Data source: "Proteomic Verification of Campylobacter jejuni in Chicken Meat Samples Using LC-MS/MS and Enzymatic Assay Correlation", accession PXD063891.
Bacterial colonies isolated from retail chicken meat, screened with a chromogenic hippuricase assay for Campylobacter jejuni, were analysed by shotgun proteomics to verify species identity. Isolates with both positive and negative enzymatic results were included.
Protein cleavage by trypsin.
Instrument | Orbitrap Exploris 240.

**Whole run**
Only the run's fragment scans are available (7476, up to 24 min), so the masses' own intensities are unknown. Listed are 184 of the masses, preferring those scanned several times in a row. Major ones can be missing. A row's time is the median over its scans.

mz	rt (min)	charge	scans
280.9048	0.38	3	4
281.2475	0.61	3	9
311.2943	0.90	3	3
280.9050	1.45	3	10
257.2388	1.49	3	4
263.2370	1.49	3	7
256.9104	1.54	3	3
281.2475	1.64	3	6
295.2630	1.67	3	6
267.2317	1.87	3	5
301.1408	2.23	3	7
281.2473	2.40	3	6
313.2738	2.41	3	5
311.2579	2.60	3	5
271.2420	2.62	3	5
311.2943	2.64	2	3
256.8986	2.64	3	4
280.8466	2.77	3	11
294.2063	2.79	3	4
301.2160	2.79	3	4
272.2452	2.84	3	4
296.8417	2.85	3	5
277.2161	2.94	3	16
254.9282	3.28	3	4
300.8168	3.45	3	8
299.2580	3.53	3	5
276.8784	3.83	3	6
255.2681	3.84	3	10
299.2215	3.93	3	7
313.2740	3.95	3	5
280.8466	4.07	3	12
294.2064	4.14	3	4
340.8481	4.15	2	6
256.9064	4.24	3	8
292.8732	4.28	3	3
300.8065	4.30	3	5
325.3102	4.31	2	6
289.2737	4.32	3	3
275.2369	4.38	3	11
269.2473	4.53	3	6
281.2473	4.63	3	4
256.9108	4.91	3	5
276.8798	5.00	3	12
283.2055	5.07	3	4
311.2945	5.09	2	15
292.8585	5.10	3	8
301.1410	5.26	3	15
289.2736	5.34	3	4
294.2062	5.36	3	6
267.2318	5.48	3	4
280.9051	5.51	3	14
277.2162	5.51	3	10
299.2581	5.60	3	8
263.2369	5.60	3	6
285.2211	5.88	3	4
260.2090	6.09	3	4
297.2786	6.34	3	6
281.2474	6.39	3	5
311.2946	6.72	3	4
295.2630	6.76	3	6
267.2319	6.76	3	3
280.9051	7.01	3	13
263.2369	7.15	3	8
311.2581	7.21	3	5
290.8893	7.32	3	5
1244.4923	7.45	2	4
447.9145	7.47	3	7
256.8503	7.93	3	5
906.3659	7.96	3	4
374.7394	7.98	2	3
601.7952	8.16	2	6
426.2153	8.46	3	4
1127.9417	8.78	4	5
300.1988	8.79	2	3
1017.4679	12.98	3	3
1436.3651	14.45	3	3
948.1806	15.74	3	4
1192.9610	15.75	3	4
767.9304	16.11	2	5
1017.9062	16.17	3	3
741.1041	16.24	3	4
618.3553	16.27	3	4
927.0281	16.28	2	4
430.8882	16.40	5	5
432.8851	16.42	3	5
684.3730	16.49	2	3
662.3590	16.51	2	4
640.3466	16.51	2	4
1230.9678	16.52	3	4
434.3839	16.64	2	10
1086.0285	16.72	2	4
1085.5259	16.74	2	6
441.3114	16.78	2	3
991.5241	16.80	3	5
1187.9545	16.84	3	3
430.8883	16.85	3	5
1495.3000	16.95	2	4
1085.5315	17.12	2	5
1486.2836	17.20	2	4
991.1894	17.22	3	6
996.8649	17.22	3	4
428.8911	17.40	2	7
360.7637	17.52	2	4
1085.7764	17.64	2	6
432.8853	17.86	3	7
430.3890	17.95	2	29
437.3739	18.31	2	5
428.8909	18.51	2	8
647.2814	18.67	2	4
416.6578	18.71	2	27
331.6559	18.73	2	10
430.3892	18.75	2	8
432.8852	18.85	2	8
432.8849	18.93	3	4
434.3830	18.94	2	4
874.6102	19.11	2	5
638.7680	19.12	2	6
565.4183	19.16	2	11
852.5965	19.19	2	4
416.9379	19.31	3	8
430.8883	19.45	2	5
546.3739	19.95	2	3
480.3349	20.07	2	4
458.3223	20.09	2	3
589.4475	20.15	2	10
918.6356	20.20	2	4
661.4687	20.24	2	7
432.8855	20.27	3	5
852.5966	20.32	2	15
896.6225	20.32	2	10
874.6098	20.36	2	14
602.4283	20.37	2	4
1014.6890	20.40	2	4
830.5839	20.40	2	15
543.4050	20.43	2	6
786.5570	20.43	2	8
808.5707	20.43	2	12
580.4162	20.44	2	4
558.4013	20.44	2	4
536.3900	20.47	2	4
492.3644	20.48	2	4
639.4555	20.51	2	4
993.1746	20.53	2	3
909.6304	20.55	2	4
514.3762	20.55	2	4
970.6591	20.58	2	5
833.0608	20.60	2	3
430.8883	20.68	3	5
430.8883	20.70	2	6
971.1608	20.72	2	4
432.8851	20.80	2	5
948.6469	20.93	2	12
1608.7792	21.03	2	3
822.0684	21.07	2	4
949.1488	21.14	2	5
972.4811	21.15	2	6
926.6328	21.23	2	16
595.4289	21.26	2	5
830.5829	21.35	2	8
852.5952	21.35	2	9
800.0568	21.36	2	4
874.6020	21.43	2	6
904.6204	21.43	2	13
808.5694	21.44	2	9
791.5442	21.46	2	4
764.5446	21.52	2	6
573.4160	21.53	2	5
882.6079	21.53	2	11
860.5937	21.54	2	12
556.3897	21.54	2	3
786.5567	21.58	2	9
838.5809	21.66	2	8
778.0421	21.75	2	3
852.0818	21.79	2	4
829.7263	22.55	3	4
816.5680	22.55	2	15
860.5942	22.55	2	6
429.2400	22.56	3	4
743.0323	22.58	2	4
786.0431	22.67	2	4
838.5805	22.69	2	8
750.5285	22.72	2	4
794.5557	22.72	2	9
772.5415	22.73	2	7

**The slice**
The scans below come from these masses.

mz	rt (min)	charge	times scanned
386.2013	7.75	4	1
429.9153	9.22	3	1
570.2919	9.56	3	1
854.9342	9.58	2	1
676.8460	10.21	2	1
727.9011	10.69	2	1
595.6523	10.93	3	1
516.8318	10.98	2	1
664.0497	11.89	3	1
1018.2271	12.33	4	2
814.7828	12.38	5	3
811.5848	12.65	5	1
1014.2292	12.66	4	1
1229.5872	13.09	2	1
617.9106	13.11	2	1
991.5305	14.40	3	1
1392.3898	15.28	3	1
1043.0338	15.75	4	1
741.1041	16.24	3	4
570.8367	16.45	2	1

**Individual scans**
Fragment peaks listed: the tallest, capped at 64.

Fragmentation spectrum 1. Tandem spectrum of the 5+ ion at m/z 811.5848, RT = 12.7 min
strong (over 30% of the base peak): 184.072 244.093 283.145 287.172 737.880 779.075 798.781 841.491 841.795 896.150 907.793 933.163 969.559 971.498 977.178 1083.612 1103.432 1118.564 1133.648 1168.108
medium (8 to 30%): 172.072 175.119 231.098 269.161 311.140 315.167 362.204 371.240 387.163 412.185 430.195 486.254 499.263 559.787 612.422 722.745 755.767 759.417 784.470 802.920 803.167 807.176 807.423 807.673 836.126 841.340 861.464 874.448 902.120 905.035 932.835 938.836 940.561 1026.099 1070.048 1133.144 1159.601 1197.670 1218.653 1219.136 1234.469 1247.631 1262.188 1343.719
Peptide matches: {"FYTEEGNFDMVGNNTPVFFVRDPMKFPDFIHSQK": 0.90}
Identified fragments: 283.15 a(2), 311.14 b(2), 362.20 y(3), 387.16 int GNNT, 412.19 b(3), 486.25 y(8)(2+), 499.26 y(4), 559.79 y(9)(2+), 737.88 y(12)(2+), 759.42 y(6), 779.08 y(19)(3+), 841.34 b(7), 874.45 y(7), 907.79 y(23)(3+), 971.50 y(8), 1070.05 y(17)(2+), 1103.43 b(9), 1118.56 y(9), 1159.60 y(19)-NH3(2+), 1168.11 y(19)(2+), 1234.47 b(10)

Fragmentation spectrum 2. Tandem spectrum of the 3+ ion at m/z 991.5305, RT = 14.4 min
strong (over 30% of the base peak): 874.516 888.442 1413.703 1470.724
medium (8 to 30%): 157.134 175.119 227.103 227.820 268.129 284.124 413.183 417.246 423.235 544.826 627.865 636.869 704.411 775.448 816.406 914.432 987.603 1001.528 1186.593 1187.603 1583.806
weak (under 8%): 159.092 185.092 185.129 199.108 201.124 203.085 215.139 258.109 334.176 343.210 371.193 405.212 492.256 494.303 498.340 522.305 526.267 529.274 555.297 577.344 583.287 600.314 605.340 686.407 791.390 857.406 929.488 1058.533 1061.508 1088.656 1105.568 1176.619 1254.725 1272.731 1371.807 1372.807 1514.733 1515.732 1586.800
Peptide matches: {"GSPLHIVAVITTTVIGPEWLPSTADLER": 0.90}
Identified fragments: 159.09 imm(W), 175.12 y(1), 185.09 int SP, 199.11 int PE-CO, 201.12 int TV, 215.14 int IT, 227.10 int PE, 284.12 int GPE, 413.18 int PEW, 417.25 y(3), 492.26 b(5), 494.30 b(10)(2+), 526.27 int PEWL, 544.83 b(11)(2+), 577.34 a(6), 605.34 b(6), 636.87 b(13)-H2O(2+), 704.41 b(7), 775.45 b(8), 791.39 y(7), 874.52 b(9), 888.44 y(8), 987.60 b(10), 1001.53 y(9), 1088.66 b(11), 1187.60 y(10), 1272.73 b(13)-H2O, 1371.81 b(14)-H2O, 1372.81 b(14)-H2O 13C, 1413.70 y(12), 1470.72 y(13), 1583.81 y(14)

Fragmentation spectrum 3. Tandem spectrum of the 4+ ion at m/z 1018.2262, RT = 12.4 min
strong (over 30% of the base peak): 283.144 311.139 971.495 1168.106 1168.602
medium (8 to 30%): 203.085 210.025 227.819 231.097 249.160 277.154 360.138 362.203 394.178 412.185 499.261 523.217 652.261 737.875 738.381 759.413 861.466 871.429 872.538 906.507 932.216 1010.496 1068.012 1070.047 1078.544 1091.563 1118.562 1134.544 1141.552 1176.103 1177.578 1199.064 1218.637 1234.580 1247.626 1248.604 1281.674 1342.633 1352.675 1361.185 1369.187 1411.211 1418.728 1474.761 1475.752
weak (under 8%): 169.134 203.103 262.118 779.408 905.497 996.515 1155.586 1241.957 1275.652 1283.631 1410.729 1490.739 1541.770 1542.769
Compared with scan 1, this peptide measures about 15.99 Da heavier. Recurring here: that scan's y(3), y(4), y(6), y(8), y(9), y(12)(2+), y(17)(2+) and y(19)(2+).
Peptide matches: {"FYTEEGNFDM[Oxidation]VGNNTPVFFVRDPMKFPDFIHSQK": 0.90}
Identified fragments: 203.10 int TE-CO, 231.10 int TE, 262.12 int NF, 283.14 a(2), 311.14 b(2), 360.14 int TEE, 362.20 y(3), 394.18 b(3)-H2O, 412.19 b(3), 499.26 y(4), 523.22 b(4)-H2O, 652.26 b(5)-H2O, 737.88 y(12)(2+), 738.38 y(12)(2+) 13C, 759.41 y(6), 971.50 y(8), 996.52 y(16)(2+), 1070.05 y(17)(2+), 1118.56 y(9), 1168.11 y(19)(2+), 1168.60 y(19)(2+) 13C, 1218.64 y(20)(2+), 1275.65 y(21)(2+), 1352.68 y(23)-NH3(2+), 1361.19 y(23)(2+), 1410.73 y(24)(2+), 1474.76 y(12), 1475.75 y(12) 13C, 1541.77 y(26)(2+)

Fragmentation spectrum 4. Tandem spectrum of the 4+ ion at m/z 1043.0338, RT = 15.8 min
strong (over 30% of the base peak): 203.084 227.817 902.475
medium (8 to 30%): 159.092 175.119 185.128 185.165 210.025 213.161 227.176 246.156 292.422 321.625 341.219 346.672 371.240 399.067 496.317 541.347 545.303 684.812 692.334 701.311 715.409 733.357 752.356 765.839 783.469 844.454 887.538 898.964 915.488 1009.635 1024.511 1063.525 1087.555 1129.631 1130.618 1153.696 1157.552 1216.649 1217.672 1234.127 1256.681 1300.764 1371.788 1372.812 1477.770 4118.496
Peptide matches: no peptide assigned

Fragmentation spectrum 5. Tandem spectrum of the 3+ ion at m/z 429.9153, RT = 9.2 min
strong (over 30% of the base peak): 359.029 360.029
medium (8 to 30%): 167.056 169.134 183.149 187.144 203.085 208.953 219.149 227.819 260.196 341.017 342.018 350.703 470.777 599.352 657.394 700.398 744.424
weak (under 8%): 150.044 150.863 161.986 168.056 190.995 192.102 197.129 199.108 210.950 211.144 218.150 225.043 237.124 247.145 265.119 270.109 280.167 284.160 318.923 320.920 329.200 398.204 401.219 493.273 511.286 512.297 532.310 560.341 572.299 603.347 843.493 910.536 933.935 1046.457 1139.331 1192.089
Peptide matches: {"FVTPVSPGDKLK": 0.99}
Identified fragments: 219.15 a(2), 247.15 b(2), 260.20 y(2), 329.20 y(6)(2+), 470.78 y(9)(2+), 512.30 y(10)-H2O(2+), 560.34 y(5), 657.39 y(6), 744.42 y(7), 843.49 y(8)

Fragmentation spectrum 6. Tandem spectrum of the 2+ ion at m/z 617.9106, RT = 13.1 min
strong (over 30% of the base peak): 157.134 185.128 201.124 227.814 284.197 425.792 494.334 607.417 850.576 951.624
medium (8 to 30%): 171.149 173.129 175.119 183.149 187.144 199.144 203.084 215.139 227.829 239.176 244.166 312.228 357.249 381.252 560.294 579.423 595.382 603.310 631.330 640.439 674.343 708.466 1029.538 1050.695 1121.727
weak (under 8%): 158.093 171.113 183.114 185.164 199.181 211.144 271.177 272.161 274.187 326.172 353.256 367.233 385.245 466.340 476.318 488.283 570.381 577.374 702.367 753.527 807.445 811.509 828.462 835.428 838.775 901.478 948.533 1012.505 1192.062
Peptide matches: {"IAVTPLGLILPK": 0.99}
Identified fragments: 157.13 a(2), 171.11 int AV, 173.13 int VT-CO, 183.11 int VT-H2O, 183.15 int PL-CO, 185.13 b(2), 201.12 int VT, 211.14 int PL, 244.17 y(2), 272.16 int AVT, 284.20 b(3), 357.25 y(3), 367.23 b(4)-H2O, 381.25 int PLGL, 385.25 b(4), 425.79 y(8)(2+), 476.32 y(9)(2+), 494.33 int PLGLI, 577.37 b(6)-H2O, 595.38 b(6), 607.42 int PLGLIL, 640.44 y(6), 753.53 y(7), 850.58 y(8), 951.62 y(9), 1050.70 y(10), 1121.73 y(11)

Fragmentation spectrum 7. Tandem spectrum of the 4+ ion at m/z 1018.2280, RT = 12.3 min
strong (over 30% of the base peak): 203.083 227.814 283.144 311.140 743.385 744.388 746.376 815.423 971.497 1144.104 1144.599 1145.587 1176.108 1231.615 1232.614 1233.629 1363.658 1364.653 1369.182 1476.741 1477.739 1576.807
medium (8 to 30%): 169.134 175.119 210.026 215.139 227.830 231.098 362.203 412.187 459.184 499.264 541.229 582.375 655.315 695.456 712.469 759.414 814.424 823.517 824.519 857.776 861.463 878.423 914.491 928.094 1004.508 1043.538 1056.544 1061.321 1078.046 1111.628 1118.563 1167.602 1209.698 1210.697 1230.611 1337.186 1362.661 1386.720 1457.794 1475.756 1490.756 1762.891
Same precursor as scan 3 and at about the same time. A modification may sit on another residue here, which would move the fragments between the two sites. Recurring here: scan 3's b(2), b(3), y(3), y(4), y(6), y(8) and y(9).
Peptide matches: {"FYTEEGNFDMVGNNTPVFFVRDPM[Oxidation]KFPDFIHSQK": 0.90}
Identified fragments: 283.14 a(2), 311.14 b(2), 362.20 y(3), 412.19 b(3), 499.26 y(4), 541.23 b(4), 759.41 y(6), 971.50 y(8), 1004.51 y(16)(2+), 1078.05 y(17)(2+), 1118.56 y(9), 1144.10 y(19)-CH4SO(2+), 1144.60 y(19)-CH4SO(2+) 13C, 1167.60 y(19)-NH3(2+), 1176.11 y(19)(2+), 1337.19 y(23)-CH4SO(2+), 1369.18 y(23)(2+), 1490.76 y(12)

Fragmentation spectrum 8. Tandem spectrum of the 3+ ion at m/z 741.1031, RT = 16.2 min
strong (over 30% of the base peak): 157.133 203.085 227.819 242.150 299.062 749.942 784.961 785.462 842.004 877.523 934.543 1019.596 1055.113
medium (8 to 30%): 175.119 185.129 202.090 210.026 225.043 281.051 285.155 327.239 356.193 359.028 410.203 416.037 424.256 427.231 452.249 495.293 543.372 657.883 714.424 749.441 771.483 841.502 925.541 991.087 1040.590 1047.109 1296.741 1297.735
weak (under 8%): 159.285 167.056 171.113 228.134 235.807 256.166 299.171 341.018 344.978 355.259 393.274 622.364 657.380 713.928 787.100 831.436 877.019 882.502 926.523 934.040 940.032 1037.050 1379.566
Peptide matches: {"IAGLNALAAIASVIGDLDRIVR": 0.99}
Identified fragments: 157.13 a(2), 175.12 y(1), 185.13 b(2), 242.15 b(3), 256.17 int ALA, 285.16 int GLN, 299.17 int LNA, 356.19 int AGLN, 452.25 b(5)-NH3, 543.37 y(4), 657.38 y(12)(2+), 713.93 y(13)(2+), 749.44 y(14)(2+), 749.94 y(14)(2+) 13C, 771.48 y(6), 784.96 y(15)(2+), 841.50 y(16)(2+), 877.02 y(17)(2+), 934.04 y(18)(2+)

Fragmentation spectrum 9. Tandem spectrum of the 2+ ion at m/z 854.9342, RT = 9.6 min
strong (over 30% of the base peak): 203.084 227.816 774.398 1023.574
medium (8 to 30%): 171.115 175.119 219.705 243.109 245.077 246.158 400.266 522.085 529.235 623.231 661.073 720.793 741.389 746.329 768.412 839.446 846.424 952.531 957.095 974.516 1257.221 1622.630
Peptide matches: {"EAQDELALASHQGLAR": 0.90}
Identified fragments: 175.12 y(1), 246.16 y(2), 768.41 y(7), 839.45 y(8), 846.42 precursor-NH3(2+), 952.53 y(9), 1023.57 y(10)

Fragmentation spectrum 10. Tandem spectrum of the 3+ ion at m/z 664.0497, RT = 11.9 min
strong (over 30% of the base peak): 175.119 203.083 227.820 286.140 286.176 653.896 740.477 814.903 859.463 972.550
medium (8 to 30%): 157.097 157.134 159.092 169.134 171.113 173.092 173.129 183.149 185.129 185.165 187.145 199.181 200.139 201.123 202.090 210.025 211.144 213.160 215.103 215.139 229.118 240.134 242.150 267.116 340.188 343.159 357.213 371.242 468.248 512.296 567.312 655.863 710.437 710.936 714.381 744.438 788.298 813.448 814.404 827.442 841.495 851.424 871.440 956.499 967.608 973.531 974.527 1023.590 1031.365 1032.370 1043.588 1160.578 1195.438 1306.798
Peptide matches: {"GDLGVELPLEQVPIVQKR": 0.90}
Identified fragments: 175.12 y(1), 286.14 b(3), 343.16 b(4), 653.90 y(11)(2+), 710.44 y(12)(2+), 710.94 y(12)(2+) 13C, 740.48 y(6), 967.61 y(8)
Further peaks fit a co-eluting peptide: TALAIDTIINQR, charge 2, m/z 664.88; its peaks: 173.09 b(2), 286.18 b(3), 357.21 b(4), 744.44 y(6), 859.46 y(7), 972.55 y(8), 1043.59 y(9)

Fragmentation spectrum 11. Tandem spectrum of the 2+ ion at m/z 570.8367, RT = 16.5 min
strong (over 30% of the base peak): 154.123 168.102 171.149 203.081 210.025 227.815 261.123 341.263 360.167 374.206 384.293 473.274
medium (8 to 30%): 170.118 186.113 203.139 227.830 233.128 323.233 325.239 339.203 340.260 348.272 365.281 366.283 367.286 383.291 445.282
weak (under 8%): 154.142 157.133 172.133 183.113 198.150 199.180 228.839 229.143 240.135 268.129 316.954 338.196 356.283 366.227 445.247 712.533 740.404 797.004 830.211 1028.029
Peptide matches: no confident match

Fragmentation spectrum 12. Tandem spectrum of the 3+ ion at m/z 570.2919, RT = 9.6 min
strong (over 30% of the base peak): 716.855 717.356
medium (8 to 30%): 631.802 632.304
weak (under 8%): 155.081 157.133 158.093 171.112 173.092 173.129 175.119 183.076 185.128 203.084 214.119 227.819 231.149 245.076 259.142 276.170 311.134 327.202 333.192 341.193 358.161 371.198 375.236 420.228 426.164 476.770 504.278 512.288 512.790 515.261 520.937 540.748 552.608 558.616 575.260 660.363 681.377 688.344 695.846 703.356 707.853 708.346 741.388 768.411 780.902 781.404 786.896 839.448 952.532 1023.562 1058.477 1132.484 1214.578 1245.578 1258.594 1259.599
The same neutral mass as scan 9, in a different charge state and at about the same time. The peaks in common include that scan's y(1), y(7), y(8), y(9) and y(10).
Peptide matches: {"EAQDELALASHQGLAR": 0.90}
Identified fragments: 158.09 y(1)-NH3, 173.09 a(2), 175.12 y(1), 183.08 b(2)-H2O, 311.13 b(3)-H2O, 341.19 y(6)(2+), 420.23 y(8)(2+), 426.16 b(4)-H2O, 476.77 y(9)(2+), 512.29 y(10)(2+), 681.38 y(6), 768.41 y(7), 781.40 y(15)-H2O(2+), 839.45 y(8), 952.53 y(9), 1023.56 y(10)

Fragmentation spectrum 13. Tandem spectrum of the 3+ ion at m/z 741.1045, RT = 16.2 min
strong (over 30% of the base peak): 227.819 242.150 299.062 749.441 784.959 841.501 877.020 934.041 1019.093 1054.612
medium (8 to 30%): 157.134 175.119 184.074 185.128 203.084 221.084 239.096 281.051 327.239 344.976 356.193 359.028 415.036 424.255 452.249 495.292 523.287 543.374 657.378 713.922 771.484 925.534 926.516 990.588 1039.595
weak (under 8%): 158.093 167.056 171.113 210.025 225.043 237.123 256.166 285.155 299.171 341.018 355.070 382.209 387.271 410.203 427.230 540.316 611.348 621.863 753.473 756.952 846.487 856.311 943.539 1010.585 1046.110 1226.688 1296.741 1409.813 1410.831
Same precursor as scan 8 and at about the same time. Shared peaks include that scan's y(6), y(12)(2+), y(13)(2+), y(14)(2+), y(15)(2+), y(16)(2+), y(17)(2+) and y(18)(2+).
Peptide matches: {"IAGLNALAAIASVIGDLDRIVR": 0.99}
Identified fragments: 157.13 a(2), 158.09 y(1)-NH3, 171.11 int GL, 175.12 y(1), 185.13 b(2), 242.15 b(3), 256.17 int ALA, 285.16 int GLN, 299.17 int LNA, 356.19 int AGLN, 387.27 y(3), 452.25 b(5)-NH3, 523.29 b(6)-NH3, 540.32 b(6), 543.37 y(4), 621.86 y(11)(2+), 657.38 y(12)(2+), 713.92 y(13)(2+), 749.44 y(14)(2+), 753.47 y(6)-H2O, 771.48 y(6), 784.96 y(15)(2+), 841.50 y(16)(2+), 877.02 y(17)(2+), 934.04 y(18)(2+), 943.54 y(8), 990.59 y(19)(2+), 1010.59 y(20)-NH3(2+), 1019.09 y(20)(2+), 1039.60 y(9)-NH3, 1054.61 y(21)(2+), 1409.81 y(13)-NH3

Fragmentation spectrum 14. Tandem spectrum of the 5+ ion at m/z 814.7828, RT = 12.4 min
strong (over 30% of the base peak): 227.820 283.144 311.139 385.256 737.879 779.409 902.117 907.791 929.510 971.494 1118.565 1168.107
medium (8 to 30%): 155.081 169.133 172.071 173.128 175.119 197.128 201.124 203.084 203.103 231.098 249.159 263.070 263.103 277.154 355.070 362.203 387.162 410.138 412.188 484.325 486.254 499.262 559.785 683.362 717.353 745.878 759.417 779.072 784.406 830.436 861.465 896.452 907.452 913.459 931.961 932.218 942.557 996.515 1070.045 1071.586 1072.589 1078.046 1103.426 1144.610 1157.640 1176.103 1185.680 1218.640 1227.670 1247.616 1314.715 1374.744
The same neutral mass as scan 3, at another charge and at about the same time. The peaks in common include scan 3's y(6), y(8), y(9), y(12)(2+), y(16)(2+), y(17)(2+), y(19)(2+) and y(20)(2+).
Peptide matches: {"FYTEEGNFDM[Oxidation]VGNNTPVFFVRDPMKFPDFIHSQK": 0.90}
Identified fragments: 169.13 int PV-CO, 172.07 int GN, 197.13 int PV, 203.10 int TE-CO, 231.10 int TE, 263.07 int DM[Oxidation], 263.10 int FD, 283.14 a(2), 311.14 b(2), 362.20 y(3), 387.16 int GNNT, 410.14 int FDM[Oxidation], 412.19 b(3), 486.25 y(8)(2+), 499.26 y(4), 559.79 y(9)(2+), 737.88 y(12)(2+), 759.42 y(6), 779.07 y(19)(3+), 779.41 y(19)(3+) 13C, 907.79 y(23)(3+), 971.49 y(8), 996.52 y(16)(2+), 1070.05 y(17)(2+), 1103.43 b(9), 1118.57 y(9), 1168.11 y(19)(2+), 1218.64 y(20)(2+)
Further peaks fit a co-eluting peptide: GPVFANIVIADEINR, charge 2, m/z 814.44; its peaks: 155.08 b(2), 175.12 y(1), 717.35 y(6), 830.44 y(7), 929.51 y(8), 1227.67 y(11), 1374.74 y(12)

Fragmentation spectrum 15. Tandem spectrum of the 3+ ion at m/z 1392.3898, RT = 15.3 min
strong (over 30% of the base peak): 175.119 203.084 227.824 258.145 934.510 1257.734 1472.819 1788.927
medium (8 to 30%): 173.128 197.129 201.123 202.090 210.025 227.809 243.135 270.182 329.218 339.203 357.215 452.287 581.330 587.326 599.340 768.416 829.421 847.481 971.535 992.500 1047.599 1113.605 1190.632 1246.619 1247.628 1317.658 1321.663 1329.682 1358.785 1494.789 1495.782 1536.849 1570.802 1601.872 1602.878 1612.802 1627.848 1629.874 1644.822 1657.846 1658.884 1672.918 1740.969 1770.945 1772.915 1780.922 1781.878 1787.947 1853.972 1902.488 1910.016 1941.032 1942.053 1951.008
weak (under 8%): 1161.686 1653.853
Peptide matches: {"TVGVLEPGIERVEDYLGIGNLYDAENTPLISFLNNAIR": 0.99}
Identified fragments: 173.13 a(2), 175.12 y(1), 201.12 b(2), 243.14 int LE, 258.15 b(3), 270.18 int GVL, 329.22 a(4), 339.20 b(4)-H2O, 357.22 b(4), 452.29 b(5)-H2O, 581.33 b(6)-H2O, 587.33 y(5), 599.34 b(6), 829.42 b(15)(2+), 847.48 y(7), 934.51 y(8), 1047.60 y(9), 1257.73 y(11), 1358.79 y(12), 1472.82 y(13), 1494.79 b(14), 1495.78 b(14) 13C, 1601.87 y(14), 1602.88 y(14) 13C, 1612.80 b(30)-NH3(2+), 1657.85 b(15), 1672.92 y(15), 1770.95 b(16), 1787.95 y(16), 1788.93 y(32)(2+), 1910.02 y(34)(2+), 1941.03 b(18), 1951.01 y(17)

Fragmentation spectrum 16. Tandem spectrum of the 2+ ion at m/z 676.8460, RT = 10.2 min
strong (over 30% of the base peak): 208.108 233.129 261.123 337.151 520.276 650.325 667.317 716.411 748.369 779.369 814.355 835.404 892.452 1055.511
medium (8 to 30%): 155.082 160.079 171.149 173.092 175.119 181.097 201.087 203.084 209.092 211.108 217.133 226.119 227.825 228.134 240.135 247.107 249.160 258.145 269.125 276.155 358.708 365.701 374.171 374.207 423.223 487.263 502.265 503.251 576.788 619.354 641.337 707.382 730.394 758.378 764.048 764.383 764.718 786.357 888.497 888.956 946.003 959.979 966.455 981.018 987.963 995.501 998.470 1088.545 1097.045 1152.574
Peptide matches: {"LSPYIEYGASPR": 0.99}
Identified fragments: 175.12 y(1), 374.21 int PYI, 487.26 y(5), 503.25 int PYIE, 576.79 y(10)(2+), 650.33 y(6), 779.37 y(7), 892.45 y(8), 1055.51 y(9), 1152.57 y(10)

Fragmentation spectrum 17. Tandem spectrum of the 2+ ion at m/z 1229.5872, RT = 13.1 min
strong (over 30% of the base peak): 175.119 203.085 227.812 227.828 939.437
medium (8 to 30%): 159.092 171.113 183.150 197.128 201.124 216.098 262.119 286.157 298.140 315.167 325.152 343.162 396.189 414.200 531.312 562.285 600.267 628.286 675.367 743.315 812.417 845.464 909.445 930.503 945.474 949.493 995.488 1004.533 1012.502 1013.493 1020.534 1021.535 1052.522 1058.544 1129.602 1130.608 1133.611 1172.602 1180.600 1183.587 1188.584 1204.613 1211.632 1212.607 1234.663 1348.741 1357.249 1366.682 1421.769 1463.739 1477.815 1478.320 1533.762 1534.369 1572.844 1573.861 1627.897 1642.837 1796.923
Peptide matches: {"WVASDDAAYISGAVIPVDGGLGMGH": 0.85, "another sequence or form": 0.15}
Identified fragments: 159.09 imm(W), 216.10 int SGA, 286.16 b(2), 315.17 int SGAV, 343.16 int DGGL, 628.29 y(7), 743.32 y(8), 939.44 y(10), 1052.52 y(11), 1204.61 y(13)-H2O, 1366.68 y(15), 1642.84 y(17)

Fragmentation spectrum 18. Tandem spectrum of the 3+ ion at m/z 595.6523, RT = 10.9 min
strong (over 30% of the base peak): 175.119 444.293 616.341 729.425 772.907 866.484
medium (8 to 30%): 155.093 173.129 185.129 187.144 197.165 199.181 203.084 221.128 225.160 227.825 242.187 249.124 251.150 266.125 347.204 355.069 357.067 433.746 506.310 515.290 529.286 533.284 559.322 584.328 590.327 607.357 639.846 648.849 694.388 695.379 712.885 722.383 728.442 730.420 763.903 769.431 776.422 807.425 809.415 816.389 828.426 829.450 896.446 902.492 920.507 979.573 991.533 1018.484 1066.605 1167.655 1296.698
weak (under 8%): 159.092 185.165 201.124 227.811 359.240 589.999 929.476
Peptide matches: {"ILKEEYLSDSTFLAR": 0.98}
Identified fragments: 175.12 y(1), 199.18 a(2), 359.24 y(3), 506.31 y(4), 590.33 y(5)-NH3, 607.36 y(5), 694.39 y(6), 776.42 b(6), 809.42 y(7), 896.45 y(8)
Further peaks fit a co-eluting peptide: KLTFETSLHLGNGIVR, charge 3, m/z 595.67; its peaks: 242.19 b(2), 444.29 y(4), 728.44 y(7), 807.43 b(7), 920.51 b(8)

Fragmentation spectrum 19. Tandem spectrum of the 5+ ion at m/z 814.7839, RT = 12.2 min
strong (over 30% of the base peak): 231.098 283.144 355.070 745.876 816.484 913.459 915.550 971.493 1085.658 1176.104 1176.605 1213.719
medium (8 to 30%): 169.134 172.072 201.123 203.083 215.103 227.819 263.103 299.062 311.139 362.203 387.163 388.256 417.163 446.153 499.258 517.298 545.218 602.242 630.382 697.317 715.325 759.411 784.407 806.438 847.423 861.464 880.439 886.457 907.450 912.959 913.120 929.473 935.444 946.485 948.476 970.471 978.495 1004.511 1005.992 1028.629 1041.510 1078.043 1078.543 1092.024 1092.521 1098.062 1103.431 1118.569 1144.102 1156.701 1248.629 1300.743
The same neutral mass as scan 7, at another charge and at about the same time. Shared peaks include scan 7's y(3), y(4), y(6), y(8), y(9), y(16)(2+), y(17)(2+) and y(19)(2+).
Peptide matches: {"FYTEEGNFDMVGNNTPVFFVRDPM[Oxidation]KFPDFIHSQK": 0.90}
Identified fragments: 283.14 a(2), 311.14 b(2), 362.20 y(3), 387.16 int GNNT, 417.16 int TEEG, 499.26 y(4), 745.88 y(12)(2+), 759.41 y(6), 784.41 y(19)(3+), 913.12 y(23)(3+), 913.46 y(23)(3+) 13C, 971.49 y(8), 1004.51 y(16)(2+), 1078.04 y(17)(2+), 1078.54 y(17)(2+) 13C, 1103.43 b(9), 1118.57 y(9), 1144.10 y(19)-CH4SO(2+), 1176.10 y(19)(2+), 1176.61 y(19)(2+) 13C

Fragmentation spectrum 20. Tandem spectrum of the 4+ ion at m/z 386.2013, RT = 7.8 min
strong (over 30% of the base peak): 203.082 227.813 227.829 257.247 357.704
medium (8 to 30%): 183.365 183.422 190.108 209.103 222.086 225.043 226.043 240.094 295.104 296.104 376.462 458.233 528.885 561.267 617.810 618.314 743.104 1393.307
Peptide matches: {"VAHIEYDPNRTAR": 0.90}
Identified fragments: 357.70 y(6)(2+), 561.27 y(9)(2+), 617.81 y(10)(2+), 618.31 y(10)(2+) 13C

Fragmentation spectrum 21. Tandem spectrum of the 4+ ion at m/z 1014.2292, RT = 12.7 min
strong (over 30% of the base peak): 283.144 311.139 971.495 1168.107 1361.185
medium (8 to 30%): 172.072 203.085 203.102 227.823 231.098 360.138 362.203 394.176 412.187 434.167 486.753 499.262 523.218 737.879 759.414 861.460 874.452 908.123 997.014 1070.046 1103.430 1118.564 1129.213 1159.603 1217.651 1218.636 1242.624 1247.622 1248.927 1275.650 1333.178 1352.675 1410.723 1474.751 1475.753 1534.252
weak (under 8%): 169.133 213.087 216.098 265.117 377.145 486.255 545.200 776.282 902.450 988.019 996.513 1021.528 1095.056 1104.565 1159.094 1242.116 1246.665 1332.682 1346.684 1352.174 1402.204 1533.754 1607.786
The same neutral mass as scan 1, in a different charge state and at about the same time. Shared peaks include scan 1's y(4), y(6), y(8), y(8)(2+), y(9), y(12)(2+), y(17)(2+) and y(19)(2+).
Peptide matches: {"FYTEEGNFDMVGNNTPVFFVRDPMKFPDFIHSQK": 0.99}
Identified fragments: 172.07 int GN, 203.10 int TE-CO, 213.09 int DP, 216.10 int NT, 231.10 int TE, 265.12 int YT, 283.14 a(2), 311.14 b(2), 360.14 int TEE, 362.20 y(3), 377.15 int NFD, 394.18 b(3)-H2O, 412.19 b(3), 434.17 int GNFD, 486.26 y(8)(2+), 486.75 y(8)(2+) 13C, 499.26 y(4), 523.22 b(4)-H2O, 737.88 y(12)(2+), 759.41 y(6), 971.50 y(8), 996.51 y(16)(2+), 997.01 y(16)(2+) 13C, 1070.05 y(17)(2+), 1103.43 b(9), 1118.56 y(9), 1159.09 y(19)-H2O(2+), 1159.60 y(19)-NH3(2+), 1168.11 y(19)(2+), 1218.64 y(20)(2+), 1246.67 y(10), 1275.65 y(21)(2+), 1332.68 y(22)(2+), 1333.18 y(22)(2+) 13C, 1352.17 y(23)-H2O(2+), 1352.68 y(23)-NH3(2+), 1361.19 y(23)(2+), 1402.20 y(24)-NH3(2+), 1410.72 y(24)(2+), 1474.75 y(12), 1475.75 y(12) 13C, 1533.75 y(26)(2+), 1534.25 y(26)(2+) 13C

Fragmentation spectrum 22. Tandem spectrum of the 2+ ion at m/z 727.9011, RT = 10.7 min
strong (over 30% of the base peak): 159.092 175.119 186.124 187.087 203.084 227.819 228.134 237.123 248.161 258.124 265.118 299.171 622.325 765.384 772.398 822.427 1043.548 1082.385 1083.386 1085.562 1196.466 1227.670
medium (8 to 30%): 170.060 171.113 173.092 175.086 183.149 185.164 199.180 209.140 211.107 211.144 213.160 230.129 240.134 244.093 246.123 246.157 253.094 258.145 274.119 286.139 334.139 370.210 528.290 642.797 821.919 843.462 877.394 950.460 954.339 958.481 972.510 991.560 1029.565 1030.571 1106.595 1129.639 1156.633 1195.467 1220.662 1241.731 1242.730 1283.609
Peptide matches: {"VQAIAEGAREGGLAL": 0.90}
Identified fragments: 211.11 b(2)-NH3, 228.13 b(2), 299.17 b(3), 843.46 y(9), 972.51 y(10), 1043.55 y(11), 1156.63 y(12), 1227.67 y(13)

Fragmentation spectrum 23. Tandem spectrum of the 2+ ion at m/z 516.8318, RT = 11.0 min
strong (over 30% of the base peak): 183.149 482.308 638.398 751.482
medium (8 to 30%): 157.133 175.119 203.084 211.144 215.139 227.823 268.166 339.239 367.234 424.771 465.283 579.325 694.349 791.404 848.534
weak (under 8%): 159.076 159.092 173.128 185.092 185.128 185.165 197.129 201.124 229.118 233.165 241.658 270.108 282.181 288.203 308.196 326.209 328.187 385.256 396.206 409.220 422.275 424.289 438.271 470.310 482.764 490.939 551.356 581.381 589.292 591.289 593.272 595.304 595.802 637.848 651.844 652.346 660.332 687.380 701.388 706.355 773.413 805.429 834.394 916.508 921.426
Peptide matches: {"LAPLGVPPIR": 0.99}
Identified fragments: 157.13 a(2), 175.12 y(1), 183.15 int PL-CO, 185.13 b(2), 197.13 int VP, 211.14 int PL, 268.17 int PLG, 282.18 b(3), 288.20 y(2), 308.20 int PPI, 367.23 int PLGV, 385.26 y(3), 424.77 y(8)(2+), 465.28 y(4)-NH3, 482.31 y(4), 551.36 b(6), 581.38 y(5), 638.40 y(6), 751.48 y(7), 848.53 y(8)

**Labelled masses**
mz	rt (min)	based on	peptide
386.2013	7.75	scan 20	VAHIEYDPNRTAR
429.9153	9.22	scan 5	FVTPVSPGDKLK
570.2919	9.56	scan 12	EAQDELALASHQGLAR
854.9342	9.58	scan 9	EAQDELALASHQGLAR
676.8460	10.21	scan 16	LSPYIEYGASPR
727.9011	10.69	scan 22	VQAIAEGAREGGLAL
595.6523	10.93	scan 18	ILKEEYLSDSTFLAR
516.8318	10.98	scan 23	LAPLGVPPIR
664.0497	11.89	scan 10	GDLGVELPLEQVPIVQKR
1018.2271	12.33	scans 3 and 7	FYTEEGNFDM[Oxidation]VGNNTPVFFVRDPMKFPDFIHSQK
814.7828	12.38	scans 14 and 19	FYTEEGNFDM[Oxidation]VGNNTPVFFVRDPMKFPDFIHSQK
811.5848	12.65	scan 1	FYTEEGNFDMVGNNTPVFFVRDPMKFPDFIHSQK
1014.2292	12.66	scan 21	FYTEEGNFDMVGNNTPVFFVRDPMKFPDFIHSQK
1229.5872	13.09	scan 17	WVASDDAAYISGAVIPVDGGLGMGH
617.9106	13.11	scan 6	IAVTPLGLILPK
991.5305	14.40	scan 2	GSPLHIVAVITTTVIGPEWLPSTADLER
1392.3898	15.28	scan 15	TVGVLEPGIERVEDYLGIGNLYDAENTPLISFLNNAIR
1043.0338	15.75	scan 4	not assigned
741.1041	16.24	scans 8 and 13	IAGLNALAAIASVIGDLDRIVR
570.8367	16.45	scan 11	not assigned